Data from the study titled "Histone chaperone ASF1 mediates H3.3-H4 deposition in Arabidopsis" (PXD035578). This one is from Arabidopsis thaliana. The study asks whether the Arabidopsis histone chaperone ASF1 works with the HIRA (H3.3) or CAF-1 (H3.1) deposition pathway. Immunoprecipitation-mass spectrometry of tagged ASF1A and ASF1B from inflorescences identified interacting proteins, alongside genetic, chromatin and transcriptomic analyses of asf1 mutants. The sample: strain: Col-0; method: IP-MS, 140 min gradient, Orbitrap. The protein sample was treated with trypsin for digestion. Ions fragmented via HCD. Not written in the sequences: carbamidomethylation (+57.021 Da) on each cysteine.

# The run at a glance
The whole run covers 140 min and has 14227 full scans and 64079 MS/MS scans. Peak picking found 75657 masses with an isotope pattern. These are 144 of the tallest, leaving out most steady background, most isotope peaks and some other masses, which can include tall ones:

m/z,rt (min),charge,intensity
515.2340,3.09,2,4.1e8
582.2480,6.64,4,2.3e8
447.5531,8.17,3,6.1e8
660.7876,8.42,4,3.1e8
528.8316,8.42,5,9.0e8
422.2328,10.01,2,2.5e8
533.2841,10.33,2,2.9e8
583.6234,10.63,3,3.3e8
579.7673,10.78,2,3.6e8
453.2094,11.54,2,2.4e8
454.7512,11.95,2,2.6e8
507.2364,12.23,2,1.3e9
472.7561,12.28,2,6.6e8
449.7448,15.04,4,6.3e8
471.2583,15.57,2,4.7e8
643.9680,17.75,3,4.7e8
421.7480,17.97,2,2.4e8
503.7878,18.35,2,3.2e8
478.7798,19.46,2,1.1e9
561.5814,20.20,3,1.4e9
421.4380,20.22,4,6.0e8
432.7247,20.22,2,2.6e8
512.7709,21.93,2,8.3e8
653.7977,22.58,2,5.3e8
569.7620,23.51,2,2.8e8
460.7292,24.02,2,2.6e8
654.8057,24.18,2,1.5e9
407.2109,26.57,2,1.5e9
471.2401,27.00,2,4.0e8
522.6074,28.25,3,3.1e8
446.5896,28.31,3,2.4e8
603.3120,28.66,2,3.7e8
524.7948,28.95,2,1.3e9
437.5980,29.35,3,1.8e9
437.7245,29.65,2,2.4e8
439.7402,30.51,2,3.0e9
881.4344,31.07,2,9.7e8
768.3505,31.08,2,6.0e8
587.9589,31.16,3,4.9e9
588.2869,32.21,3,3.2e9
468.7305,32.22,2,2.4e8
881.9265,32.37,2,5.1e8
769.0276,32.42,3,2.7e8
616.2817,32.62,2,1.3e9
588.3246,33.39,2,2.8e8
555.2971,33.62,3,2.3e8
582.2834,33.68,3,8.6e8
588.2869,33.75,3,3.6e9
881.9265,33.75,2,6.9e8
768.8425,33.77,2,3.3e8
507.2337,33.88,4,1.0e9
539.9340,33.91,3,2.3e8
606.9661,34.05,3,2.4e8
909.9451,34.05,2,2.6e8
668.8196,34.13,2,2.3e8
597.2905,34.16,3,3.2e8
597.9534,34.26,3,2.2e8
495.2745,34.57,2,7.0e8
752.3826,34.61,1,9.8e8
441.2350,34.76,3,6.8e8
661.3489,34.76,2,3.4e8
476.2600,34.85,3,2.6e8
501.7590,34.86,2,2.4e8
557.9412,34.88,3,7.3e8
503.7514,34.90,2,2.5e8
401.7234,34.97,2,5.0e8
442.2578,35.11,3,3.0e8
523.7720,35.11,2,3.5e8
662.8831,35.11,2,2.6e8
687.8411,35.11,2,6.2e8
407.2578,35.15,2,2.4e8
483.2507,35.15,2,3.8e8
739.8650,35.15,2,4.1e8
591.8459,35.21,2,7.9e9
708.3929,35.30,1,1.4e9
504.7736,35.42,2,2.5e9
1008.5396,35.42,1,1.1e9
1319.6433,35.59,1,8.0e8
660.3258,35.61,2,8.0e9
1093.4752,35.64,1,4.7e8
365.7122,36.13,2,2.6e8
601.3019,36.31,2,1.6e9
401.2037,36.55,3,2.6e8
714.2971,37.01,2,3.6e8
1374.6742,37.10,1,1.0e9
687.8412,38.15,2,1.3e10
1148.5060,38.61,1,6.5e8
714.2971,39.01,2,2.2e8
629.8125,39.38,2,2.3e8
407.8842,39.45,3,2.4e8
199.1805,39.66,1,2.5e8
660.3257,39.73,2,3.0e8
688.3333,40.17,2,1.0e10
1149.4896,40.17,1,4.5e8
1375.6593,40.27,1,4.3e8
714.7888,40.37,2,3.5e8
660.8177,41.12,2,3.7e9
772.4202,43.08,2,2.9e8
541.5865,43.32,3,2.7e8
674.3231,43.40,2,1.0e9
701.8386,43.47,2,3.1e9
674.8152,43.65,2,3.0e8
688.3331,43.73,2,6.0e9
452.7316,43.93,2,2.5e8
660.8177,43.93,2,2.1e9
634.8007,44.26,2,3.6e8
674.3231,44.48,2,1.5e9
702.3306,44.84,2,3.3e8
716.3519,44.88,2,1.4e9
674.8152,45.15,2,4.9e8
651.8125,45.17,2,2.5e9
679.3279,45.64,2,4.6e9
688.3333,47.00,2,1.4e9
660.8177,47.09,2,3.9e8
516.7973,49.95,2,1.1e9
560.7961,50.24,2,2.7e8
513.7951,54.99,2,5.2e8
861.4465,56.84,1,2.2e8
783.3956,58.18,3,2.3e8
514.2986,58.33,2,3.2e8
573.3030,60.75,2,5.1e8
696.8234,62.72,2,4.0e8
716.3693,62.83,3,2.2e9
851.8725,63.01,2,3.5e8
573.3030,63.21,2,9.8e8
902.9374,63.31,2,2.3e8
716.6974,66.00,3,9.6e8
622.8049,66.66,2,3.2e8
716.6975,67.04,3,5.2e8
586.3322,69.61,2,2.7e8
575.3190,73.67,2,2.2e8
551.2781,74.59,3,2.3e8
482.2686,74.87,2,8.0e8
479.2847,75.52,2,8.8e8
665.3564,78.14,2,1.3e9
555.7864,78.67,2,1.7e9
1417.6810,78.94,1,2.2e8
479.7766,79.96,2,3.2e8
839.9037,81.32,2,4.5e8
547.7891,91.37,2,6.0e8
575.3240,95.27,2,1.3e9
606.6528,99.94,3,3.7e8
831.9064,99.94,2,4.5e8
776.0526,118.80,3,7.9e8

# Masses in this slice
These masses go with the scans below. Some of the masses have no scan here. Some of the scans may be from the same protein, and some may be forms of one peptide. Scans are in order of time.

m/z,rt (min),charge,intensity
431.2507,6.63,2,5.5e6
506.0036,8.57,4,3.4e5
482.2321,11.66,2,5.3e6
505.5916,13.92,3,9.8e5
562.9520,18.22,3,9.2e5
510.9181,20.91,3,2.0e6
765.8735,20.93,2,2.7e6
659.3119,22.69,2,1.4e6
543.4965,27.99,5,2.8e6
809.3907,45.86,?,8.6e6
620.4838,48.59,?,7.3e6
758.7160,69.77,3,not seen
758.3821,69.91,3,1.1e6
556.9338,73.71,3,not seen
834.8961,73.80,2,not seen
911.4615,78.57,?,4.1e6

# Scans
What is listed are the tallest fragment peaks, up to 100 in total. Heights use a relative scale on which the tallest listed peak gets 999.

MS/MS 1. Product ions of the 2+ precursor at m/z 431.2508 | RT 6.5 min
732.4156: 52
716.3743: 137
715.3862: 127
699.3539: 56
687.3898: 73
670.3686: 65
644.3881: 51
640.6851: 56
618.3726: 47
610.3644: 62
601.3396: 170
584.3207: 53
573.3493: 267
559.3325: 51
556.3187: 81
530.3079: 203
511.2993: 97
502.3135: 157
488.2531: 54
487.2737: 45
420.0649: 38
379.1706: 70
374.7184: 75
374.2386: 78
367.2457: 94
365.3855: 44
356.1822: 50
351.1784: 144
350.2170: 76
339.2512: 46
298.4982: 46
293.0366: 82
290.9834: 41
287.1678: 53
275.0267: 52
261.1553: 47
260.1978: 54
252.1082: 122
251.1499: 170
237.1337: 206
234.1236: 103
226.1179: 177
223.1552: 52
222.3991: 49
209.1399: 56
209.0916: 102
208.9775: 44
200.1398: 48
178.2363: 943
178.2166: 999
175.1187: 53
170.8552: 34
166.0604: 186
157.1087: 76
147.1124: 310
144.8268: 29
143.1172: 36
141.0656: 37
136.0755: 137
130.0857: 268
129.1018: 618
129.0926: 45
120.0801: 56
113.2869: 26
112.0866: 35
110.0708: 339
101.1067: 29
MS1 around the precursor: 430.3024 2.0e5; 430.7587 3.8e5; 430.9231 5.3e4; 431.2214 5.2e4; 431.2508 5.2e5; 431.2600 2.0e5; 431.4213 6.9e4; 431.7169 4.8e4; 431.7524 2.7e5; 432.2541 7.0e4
Proposed peptide: RPIYANK
Confidence in the match: 0.85
Not ruled out: other, probability 0.15
Peak annotations: imm K 101.11; imm R-NH3 112.09; y1-H2O 129.10; y1-NH3 130.09; imm Y 136.08; y1 147.11; b2-NH3 237.13; y2 261.16; a3 339.25; b3-NH3 350.22; b3 367.25; a4 502.31; b4 530.31; a5 573.35; b5-NH3 584.32; b5 601.34; a6 687.39; b6 715.39

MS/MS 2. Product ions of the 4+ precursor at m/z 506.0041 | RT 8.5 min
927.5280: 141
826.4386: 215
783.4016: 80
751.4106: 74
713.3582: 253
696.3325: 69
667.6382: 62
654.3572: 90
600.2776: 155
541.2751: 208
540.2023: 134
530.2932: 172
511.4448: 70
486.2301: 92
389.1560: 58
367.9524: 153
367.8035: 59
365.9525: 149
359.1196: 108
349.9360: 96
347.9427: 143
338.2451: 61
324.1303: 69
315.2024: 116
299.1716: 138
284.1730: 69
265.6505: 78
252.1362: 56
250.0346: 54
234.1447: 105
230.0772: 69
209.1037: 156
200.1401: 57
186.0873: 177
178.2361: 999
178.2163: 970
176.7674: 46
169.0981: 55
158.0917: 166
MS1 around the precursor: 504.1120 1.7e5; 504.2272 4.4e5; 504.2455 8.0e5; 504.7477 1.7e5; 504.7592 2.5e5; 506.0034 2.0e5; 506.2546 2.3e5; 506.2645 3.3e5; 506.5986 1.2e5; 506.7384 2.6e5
Proposed peptide: AHDSEPEAEKPTAKPAGTGK
Confidence in the match: 0.90
Peak annotations: b2 209.10; y6²⁺ 265.65; b3 324.13; y6 530.29; b5 540.20; y10 927.53

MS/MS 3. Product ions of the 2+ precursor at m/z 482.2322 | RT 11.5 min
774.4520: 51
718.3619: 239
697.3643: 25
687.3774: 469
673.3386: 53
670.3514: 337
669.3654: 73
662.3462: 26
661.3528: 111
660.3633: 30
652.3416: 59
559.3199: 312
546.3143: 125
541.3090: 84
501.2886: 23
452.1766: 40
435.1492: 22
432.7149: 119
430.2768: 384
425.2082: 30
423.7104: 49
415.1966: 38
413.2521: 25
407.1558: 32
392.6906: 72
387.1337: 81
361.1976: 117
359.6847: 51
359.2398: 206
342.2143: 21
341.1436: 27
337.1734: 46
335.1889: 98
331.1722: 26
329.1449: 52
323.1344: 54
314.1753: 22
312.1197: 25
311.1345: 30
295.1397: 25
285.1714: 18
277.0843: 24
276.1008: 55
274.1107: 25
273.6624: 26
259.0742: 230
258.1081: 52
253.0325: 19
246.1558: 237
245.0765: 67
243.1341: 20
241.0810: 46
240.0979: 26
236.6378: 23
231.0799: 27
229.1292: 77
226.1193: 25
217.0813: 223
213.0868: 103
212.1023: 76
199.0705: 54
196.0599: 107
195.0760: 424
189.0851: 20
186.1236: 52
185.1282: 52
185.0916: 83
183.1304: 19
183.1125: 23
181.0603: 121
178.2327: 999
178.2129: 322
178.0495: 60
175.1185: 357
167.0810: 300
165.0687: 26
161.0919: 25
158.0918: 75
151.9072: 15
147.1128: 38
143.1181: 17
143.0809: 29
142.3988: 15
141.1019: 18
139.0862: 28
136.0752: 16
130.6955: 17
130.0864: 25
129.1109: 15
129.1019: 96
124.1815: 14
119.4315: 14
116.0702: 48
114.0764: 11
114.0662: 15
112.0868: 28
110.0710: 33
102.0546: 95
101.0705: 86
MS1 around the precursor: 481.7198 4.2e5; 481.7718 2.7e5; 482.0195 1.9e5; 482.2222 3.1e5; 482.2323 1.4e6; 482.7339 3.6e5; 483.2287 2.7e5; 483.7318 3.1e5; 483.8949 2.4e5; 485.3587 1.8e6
Proposed peptide: EM(ox)QEALAR
Confidence in the match: 0.99
Peak annotations: imm Q 101.07; a1 102.05; imm R-NH3 112.09; y1-NH3 158.09; y1 175.12; b2-CH4SO 213.09; y2-NH3 229.13; y2 246.16; b2-H2O 259.07; b2 277.08; internal QEA-H2O 311.13; internal QEA 329.14; y6-H2O²⁺ 335.19; b3-CH4SO 341.14; y3-NH3 342.21; y3 359.24; b3-H2O 387.13; y4-NH3 413.25; y4 430.28; y5-H2O 541.31; y5 559.32; y6-H2O 669.37; y6-NH3 670.35; y6 687.38

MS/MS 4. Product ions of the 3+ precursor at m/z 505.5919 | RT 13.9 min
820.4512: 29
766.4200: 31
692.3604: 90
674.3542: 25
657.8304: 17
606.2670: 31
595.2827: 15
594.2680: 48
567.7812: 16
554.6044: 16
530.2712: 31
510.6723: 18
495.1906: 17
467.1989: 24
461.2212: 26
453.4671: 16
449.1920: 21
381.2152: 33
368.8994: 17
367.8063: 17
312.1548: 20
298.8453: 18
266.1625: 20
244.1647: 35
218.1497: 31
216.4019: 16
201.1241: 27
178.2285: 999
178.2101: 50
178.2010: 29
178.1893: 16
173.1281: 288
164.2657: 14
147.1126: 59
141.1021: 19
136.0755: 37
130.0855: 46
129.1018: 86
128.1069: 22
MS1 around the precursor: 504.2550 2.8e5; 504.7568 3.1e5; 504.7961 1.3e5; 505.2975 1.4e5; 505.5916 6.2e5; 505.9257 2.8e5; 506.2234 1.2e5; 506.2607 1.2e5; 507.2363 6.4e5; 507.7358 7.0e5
Proposed peptide: SIENNHKPVDYAK
Confidence in the match: 0.99
Peak annotations: y1-H2O 129.10; y1-NH3 130.09; imm Y 136.08; y1 147.11; a2 173.13; b2 201.12; y2 218.15; b3-H2O 312.15; y3 381.22; b10²⁺ 567.78; y11²⁺ 657.83; y6-H2O 674.35; y6 692.36; y7 820.45

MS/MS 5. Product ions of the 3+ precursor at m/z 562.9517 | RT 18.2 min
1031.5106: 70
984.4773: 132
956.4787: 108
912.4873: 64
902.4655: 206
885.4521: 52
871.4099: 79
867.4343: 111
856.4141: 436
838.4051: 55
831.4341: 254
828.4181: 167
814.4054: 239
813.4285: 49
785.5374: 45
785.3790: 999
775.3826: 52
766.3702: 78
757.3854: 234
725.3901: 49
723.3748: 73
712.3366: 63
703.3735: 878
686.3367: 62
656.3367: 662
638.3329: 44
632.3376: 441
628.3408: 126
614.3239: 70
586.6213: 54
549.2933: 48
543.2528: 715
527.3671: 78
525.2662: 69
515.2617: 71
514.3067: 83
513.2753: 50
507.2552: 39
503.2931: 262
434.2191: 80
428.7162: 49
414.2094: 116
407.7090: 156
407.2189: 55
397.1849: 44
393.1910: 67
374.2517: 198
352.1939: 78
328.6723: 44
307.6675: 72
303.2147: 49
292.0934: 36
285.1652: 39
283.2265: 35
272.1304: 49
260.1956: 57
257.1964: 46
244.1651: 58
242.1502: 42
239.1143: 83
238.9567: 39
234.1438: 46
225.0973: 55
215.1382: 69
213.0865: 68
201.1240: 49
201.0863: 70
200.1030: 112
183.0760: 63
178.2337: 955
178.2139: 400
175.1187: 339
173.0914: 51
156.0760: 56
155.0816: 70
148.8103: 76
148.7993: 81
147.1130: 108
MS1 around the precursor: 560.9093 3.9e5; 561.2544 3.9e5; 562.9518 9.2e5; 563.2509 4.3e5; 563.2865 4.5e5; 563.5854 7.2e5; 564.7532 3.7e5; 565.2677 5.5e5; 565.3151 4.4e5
Proposed peptide: RQEELEAQAEEAKR
Confidence in the match: 0.99
Peak annotations: internal EA-CO 173.09; y1 175.12; internal EA-H2O 183.08; internal AQ 200.10; internal EA 201.09; b4²⁺ 272.13; b2 285.17; y2 303.21; y5-H2O²⁺ 307.67; b5²⁺ 328.67; y6²⁺ 352.19; y3 374.25; b6²⁺ 393.19; b3-NH3 397.18; y7-H2O²⁺ 407.22; y7-NH3²⁺ 407.71; b3 414.21; b7²⁺ 428.72; y4 503.29; y9-H2O²⁺ 507.26; a4 515.26; b4 543.25; y5-H2O 614.32; a5 628.34; y5 632.34; b5-H2O 638.33; b5 656.34; y6 703.37; a6 757.39; b6 785.38; y7-H2O 813.43; y7-NH3 814.41; a7 828.42; y7 831.43; b7-H2O 838.41; b7 856.41; y8-NH3 885.45; y8 902.47; a8 956.48; b8 984.48; y9 1031.51

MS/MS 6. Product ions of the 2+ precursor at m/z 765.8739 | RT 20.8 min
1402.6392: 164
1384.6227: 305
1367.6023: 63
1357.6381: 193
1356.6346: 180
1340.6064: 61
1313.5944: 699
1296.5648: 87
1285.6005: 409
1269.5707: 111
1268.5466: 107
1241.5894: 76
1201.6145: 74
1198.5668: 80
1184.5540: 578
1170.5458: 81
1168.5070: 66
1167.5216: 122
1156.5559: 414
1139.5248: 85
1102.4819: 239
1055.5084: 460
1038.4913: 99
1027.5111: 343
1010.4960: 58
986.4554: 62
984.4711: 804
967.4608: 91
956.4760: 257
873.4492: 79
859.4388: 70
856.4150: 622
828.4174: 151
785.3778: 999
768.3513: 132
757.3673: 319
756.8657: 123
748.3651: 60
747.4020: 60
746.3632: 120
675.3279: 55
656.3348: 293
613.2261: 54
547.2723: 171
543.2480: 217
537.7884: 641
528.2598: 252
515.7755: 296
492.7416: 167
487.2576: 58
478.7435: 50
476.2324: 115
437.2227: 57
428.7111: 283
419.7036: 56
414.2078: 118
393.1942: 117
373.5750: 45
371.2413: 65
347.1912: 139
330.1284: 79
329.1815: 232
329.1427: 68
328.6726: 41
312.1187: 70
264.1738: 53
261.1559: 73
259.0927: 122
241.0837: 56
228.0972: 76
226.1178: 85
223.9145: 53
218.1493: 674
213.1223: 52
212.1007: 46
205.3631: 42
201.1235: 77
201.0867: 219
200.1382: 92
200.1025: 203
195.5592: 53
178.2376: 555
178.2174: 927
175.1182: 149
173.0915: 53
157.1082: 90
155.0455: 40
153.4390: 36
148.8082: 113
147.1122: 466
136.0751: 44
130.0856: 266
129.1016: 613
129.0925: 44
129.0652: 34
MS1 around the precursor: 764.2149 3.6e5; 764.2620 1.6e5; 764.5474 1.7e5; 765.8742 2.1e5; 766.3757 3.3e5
Compared with scan 5, this peptide measures about 156.10 Da lighter. The peaks in common include that scan's b3, b4, b5, b6, b6²⁺, b7, b7²⁺ and b8. Moved by the same mass: that scan's y2 to 147.11 (y1 here), y3 to 218.15 (y2 here), y4 to 347.19 (y3 here), y5 to 476.23 (y4 here), y6 to 547.27 (y5 here).
Proposed peptide: RQEELEAQAEEAK
Confidence in the match: 0.99
Peak annotations: y1-H2O 129.10; y1-NH3 130.09; y1 147.11; internal EA-CO 173.09; internal AQ 200.10; y2-H2O 200.14; internal EA 201.09; y2-NH3 201.12; y2 218.15; internal EE 259.09; internal AEE-H2O 312.12; internal EAQ 329.14; y3-H2O 329.18; internal AEE 330.13; y3 347.19; b6²⁺ 393.19; b3 414.21; b7-H2O²⁺ 419.70; b7²⁺ 428.71; y4 476.23; b8²⁺ 492.74; b9²⁺ 528.26; b4 543.25; y5 547.27; b5 656.33; y6 675.33; y7 746.36; prec-H2O²⁺ 756.87; prec-NH3²⁺ 757.37; b6-NH3 768.35; b6 785.38; a7 828.42; b7 856.42; a8 956.48; b8 984.47; a9 1027.51; b9-NH3 1038.49; b9 1055.51; a10 1156.56; b10-NH3 1167.52; b10 1184.55; a11 1285.60; b11-NH3 1296.56; b11 1313.59; y12-H2O 1356.63; y12-H2O M+1 1357.64; b12-NH3 1367.60; b12 1384.62

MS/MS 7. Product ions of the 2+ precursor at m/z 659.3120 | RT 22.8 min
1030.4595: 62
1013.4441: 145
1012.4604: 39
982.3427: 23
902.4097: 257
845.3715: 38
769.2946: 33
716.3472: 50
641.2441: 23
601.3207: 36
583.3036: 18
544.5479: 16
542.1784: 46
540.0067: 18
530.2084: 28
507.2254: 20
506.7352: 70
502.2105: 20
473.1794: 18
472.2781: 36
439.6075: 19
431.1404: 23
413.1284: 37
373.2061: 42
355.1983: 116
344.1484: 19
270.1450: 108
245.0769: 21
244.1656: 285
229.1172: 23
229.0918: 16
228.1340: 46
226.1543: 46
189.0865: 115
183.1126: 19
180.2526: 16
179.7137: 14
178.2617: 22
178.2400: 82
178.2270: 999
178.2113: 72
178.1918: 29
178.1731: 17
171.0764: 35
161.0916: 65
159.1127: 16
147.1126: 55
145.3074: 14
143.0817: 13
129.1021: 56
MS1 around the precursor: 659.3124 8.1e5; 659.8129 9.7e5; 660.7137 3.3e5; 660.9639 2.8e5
Proposed peptide: TSVQGEDEVEPK
Confidence in the match: 0.99
Peak annotations: y1-H2O 129.10; y1 147.11; a2 161.09; b2-H2O 171.08; b2 189.09; y2-H2O 226.15; internal VQ 228.13; internal EV 229.12; y2 244.17; internal ED 245.08; b3-H2O 270.15; y3-H2O 355.20; y3 373.21; internal GEDE 431.14; y4 472.28; y9-H2O²⁺ 506.74; y9-NH3²⁺ 507.23; y5-H2O 583.30; y5 601.32; y6 716.35; y8 902.41; y9-H2O 1012.46; y9-NH3 1013.44; y9 1030.46

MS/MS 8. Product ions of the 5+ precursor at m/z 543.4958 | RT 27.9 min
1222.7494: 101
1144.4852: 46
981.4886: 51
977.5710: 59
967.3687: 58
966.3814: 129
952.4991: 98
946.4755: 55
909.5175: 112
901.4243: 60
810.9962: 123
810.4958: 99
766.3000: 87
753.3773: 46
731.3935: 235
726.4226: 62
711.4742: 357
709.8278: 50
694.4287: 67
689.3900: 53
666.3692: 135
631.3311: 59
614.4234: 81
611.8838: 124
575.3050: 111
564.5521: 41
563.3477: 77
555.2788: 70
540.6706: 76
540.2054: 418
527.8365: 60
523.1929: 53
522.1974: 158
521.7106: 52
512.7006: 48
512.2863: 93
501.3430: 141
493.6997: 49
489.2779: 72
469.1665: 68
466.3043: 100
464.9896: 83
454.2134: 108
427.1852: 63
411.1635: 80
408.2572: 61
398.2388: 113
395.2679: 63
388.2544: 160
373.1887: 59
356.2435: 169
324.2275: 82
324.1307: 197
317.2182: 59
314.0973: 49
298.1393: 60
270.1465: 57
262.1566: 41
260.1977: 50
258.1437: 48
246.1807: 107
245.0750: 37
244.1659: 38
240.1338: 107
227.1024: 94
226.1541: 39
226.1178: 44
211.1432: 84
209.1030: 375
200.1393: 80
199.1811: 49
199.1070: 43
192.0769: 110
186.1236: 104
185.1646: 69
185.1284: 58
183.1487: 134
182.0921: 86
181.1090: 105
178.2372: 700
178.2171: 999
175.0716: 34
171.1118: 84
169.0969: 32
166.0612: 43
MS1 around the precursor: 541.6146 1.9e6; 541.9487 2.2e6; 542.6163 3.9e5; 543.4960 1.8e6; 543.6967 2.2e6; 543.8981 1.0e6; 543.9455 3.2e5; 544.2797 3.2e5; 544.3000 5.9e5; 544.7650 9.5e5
Relative to scan 2, this peptide measures about 692.46 Da heavier. Recurring here: that scan's b2, b3 and b5. Moved by the same mass, divided by the ion's charge: that scan's y6 to 1222.75 (y13 here), y6²⁺ to 611.88 (y13²⁺ here).
Proposed peptide: AHDSEPEAEKPTAKPAGTGKPLIAAVK
Confidence in the match: 0.99
Peak annotations: a2 181.11; b2 209.10; internal PAG 226.12; y2 246.18; internal PTA 270.15; internal PEA 298.14; y3 317.22; b3 324.13; internal PLI 324.23; y7²⁺ 356.24; y4 388.25; internal PLIA 395.27; internal KPTA 398.24; y13³⁺ 408.26; b4 411.16; internal EPEA 427.19; internal PLIAA 466.30; internal HDSE 469.17; y5 501.34; internal PAGTGK 512.29; b5-H2O 522.20; y11²⁺ 527.84; b5 540.21; y17³⁺ 540.67; internal PEAEK 555.28; y12²⁺ 563.35; y13²⁺ 611.88; y6 614.42; y7 711.47; b7 766.30; y17²⁺ 810.50; y17²⁺ M+1 811.00; b9 966.38; y13 1222.75

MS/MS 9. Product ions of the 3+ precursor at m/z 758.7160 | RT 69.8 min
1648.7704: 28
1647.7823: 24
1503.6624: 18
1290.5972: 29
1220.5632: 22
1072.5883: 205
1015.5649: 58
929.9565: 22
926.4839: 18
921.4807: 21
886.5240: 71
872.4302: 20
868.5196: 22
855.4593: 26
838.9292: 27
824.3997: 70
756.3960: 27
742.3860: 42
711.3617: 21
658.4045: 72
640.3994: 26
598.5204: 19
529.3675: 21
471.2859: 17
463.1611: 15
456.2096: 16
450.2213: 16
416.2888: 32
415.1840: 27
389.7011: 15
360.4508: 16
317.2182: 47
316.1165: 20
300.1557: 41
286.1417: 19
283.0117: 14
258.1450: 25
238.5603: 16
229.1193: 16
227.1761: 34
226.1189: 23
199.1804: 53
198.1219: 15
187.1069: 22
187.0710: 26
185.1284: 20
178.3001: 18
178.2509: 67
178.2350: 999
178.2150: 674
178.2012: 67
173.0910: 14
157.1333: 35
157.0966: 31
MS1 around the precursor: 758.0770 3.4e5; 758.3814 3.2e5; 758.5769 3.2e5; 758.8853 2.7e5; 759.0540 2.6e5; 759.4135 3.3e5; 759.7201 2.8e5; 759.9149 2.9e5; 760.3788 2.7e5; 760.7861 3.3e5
Proposed peptide: AIDVQVPEEPSRPEIYSSEK picked at isotope +1
Confidence in the match: 0.80
Not ruled out: other, probability 0.20
Peak annotations: a2 157.13; y3-H2O²⁺ 173.09; b2 185.13; y2-H2O 258.15; b3 300.16; y4 450.22; y14²⁺ 824.40; y14 1647.78

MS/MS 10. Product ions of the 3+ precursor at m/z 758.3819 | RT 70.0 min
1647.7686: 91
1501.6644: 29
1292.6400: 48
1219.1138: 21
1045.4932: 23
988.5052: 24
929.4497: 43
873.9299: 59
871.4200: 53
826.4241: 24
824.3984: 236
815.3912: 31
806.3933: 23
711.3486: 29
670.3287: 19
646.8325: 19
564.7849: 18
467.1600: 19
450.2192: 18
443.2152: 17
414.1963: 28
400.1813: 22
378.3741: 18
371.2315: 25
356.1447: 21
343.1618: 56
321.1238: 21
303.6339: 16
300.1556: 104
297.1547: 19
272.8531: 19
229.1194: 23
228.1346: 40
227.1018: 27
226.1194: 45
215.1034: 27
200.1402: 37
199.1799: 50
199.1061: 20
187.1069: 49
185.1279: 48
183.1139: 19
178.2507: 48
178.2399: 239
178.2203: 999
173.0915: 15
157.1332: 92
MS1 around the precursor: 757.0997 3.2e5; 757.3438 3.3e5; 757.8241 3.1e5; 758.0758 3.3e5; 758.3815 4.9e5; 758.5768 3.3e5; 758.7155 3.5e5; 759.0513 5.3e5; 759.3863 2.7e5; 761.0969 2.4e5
Proposed peptide: AIDVQVPEEPSRPEIYSSEK
Confidence in the match: 0.90
Peak annotations: a2 157.13; y3-H2O²⁺ 173.09; b2 185.13; b3 300.16; internal DVQ 343.16; internal PEE 356.14; y4 450.22; y11²⁺ 646.83; y12²⁺ 711.35; y14-H2O²⁺ 815.39; y14²⁺ 824.40; y15²⁺ 873.93; y16-NH3²⁺ 929.45; y11 1292.64; y14 1647.77

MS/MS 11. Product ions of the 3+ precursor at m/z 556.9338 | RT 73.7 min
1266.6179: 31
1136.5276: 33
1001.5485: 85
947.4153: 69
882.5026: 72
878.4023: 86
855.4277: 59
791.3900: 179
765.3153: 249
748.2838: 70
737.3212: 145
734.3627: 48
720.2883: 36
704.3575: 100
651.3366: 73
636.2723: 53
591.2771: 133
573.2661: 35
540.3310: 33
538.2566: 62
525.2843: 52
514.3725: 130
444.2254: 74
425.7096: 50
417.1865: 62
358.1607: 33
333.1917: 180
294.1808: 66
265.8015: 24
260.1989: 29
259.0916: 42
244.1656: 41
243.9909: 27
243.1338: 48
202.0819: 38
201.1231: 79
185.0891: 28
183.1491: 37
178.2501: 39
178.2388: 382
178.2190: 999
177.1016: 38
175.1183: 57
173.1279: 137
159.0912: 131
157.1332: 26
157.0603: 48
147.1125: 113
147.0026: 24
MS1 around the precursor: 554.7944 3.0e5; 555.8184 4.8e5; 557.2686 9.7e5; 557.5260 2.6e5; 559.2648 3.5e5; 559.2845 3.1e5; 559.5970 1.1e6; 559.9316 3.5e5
Proposed peptide: SNYRDELSLEEWK
Confidence in the match: 0.99
Peak annotations: y1 147.11; imm W 159.09; b2 202.08; y2 333.19; internal DEL 358.16; y3-H2O 444.23; y4-H2O 573.27; y4 591.28; b5 636.27; y5 704.36; y11²⁺ 734.36; a6 737.32; b6-NH3 748.28; b6 765.32; y6 791.39; b7 878.40; b8-H2O 947.42

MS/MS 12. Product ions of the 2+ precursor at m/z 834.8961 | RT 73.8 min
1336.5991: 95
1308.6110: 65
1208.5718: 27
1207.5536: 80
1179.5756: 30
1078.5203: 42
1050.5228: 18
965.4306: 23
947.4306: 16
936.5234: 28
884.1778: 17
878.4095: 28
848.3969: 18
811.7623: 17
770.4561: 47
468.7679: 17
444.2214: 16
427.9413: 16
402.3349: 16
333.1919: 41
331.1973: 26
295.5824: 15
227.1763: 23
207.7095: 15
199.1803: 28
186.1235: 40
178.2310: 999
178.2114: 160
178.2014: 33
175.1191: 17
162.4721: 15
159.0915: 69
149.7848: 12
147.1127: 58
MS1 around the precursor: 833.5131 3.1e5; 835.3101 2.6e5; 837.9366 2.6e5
Proposed peptide: SNYRDELSLEEWK
Confidence in the match: 0.99
Peak annotations: y1 147.11; imm W 159.09; y2 333.19; y3-H2O 444.22; b8 965.43; a9 1050.52; b9 1078.52; b10 1207.55; a11 1308.61; b11 1336.60

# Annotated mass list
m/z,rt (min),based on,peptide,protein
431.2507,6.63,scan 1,RPIYANK,Eukaryotic translation initiation factor 5B (A0A7G2E3E1)
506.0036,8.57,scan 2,AHDSEPEAEKPTAKPAGTGK,Eukaryotic translation initiation factor 5B (A0A7G2E3E1)
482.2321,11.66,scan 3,EM(ox)QEALAR,Eukaryotic translation initiation factor 5B (A0A7G2E3E1)
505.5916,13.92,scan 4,SIENNHKPVDYAK,Eukaryotic translation initiation factor 5B (A0A7G2E3E1)
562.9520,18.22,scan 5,RQEELEAQAEEAKR,Eukaryotic translation initiation factor 5B (A0A7G2E3E1)
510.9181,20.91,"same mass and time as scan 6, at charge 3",RQEELEAQAEEAK,Eukaryotic translation initiation factor 5B (A0A7G2E3E1)
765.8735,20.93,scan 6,RQEELEAQAEEAK,Eukaryotic translation initiation factor 5B (A0A7G2E3E1)
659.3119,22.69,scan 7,TSVQGEDEVEPK,Eukaryotic translation initiation factor 5B (A0A7G2E3E1)
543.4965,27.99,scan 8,AHDSEPEAEKPTAKPAGTGKPLIAAVK,Eukaryotic translation initiation factor 5B (A0A7G2E3E1)
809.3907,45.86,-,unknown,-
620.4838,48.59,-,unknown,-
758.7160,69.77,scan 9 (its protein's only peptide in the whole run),AIDVQVPEEPSRPEIYSSEK picked at isotope +1 (uncertain),"CLSY3, if the peptide is right (rests on one peptide)"
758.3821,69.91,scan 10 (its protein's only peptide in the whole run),AIDVQVPEEPSRPEIYSSEK,CLSY3 (rests on one peptide)
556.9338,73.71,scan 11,SNYRDELSLEEWK,Eukaryotic translation initiation factor 5B (A0A7G2E3E1)
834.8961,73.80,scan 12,SNYRDELSLEEWK,Eukaryotic translation initiation factor 5B (A0A7G2E3E1)
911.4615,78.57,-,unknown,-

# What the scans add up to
- Scans 1, 2, 3, 4, 5, 6, 7, 8, 11 and 12: 9 peptides of Eukaryotic translation initiation factor 5B (AT9943_LOCUS5686, A0A7G2E3E1). These scans cover residues 415-422, 447-460, 519-525, 536-547, 638-664, 1214-1226 and 1270-1282 of its 1311 residues.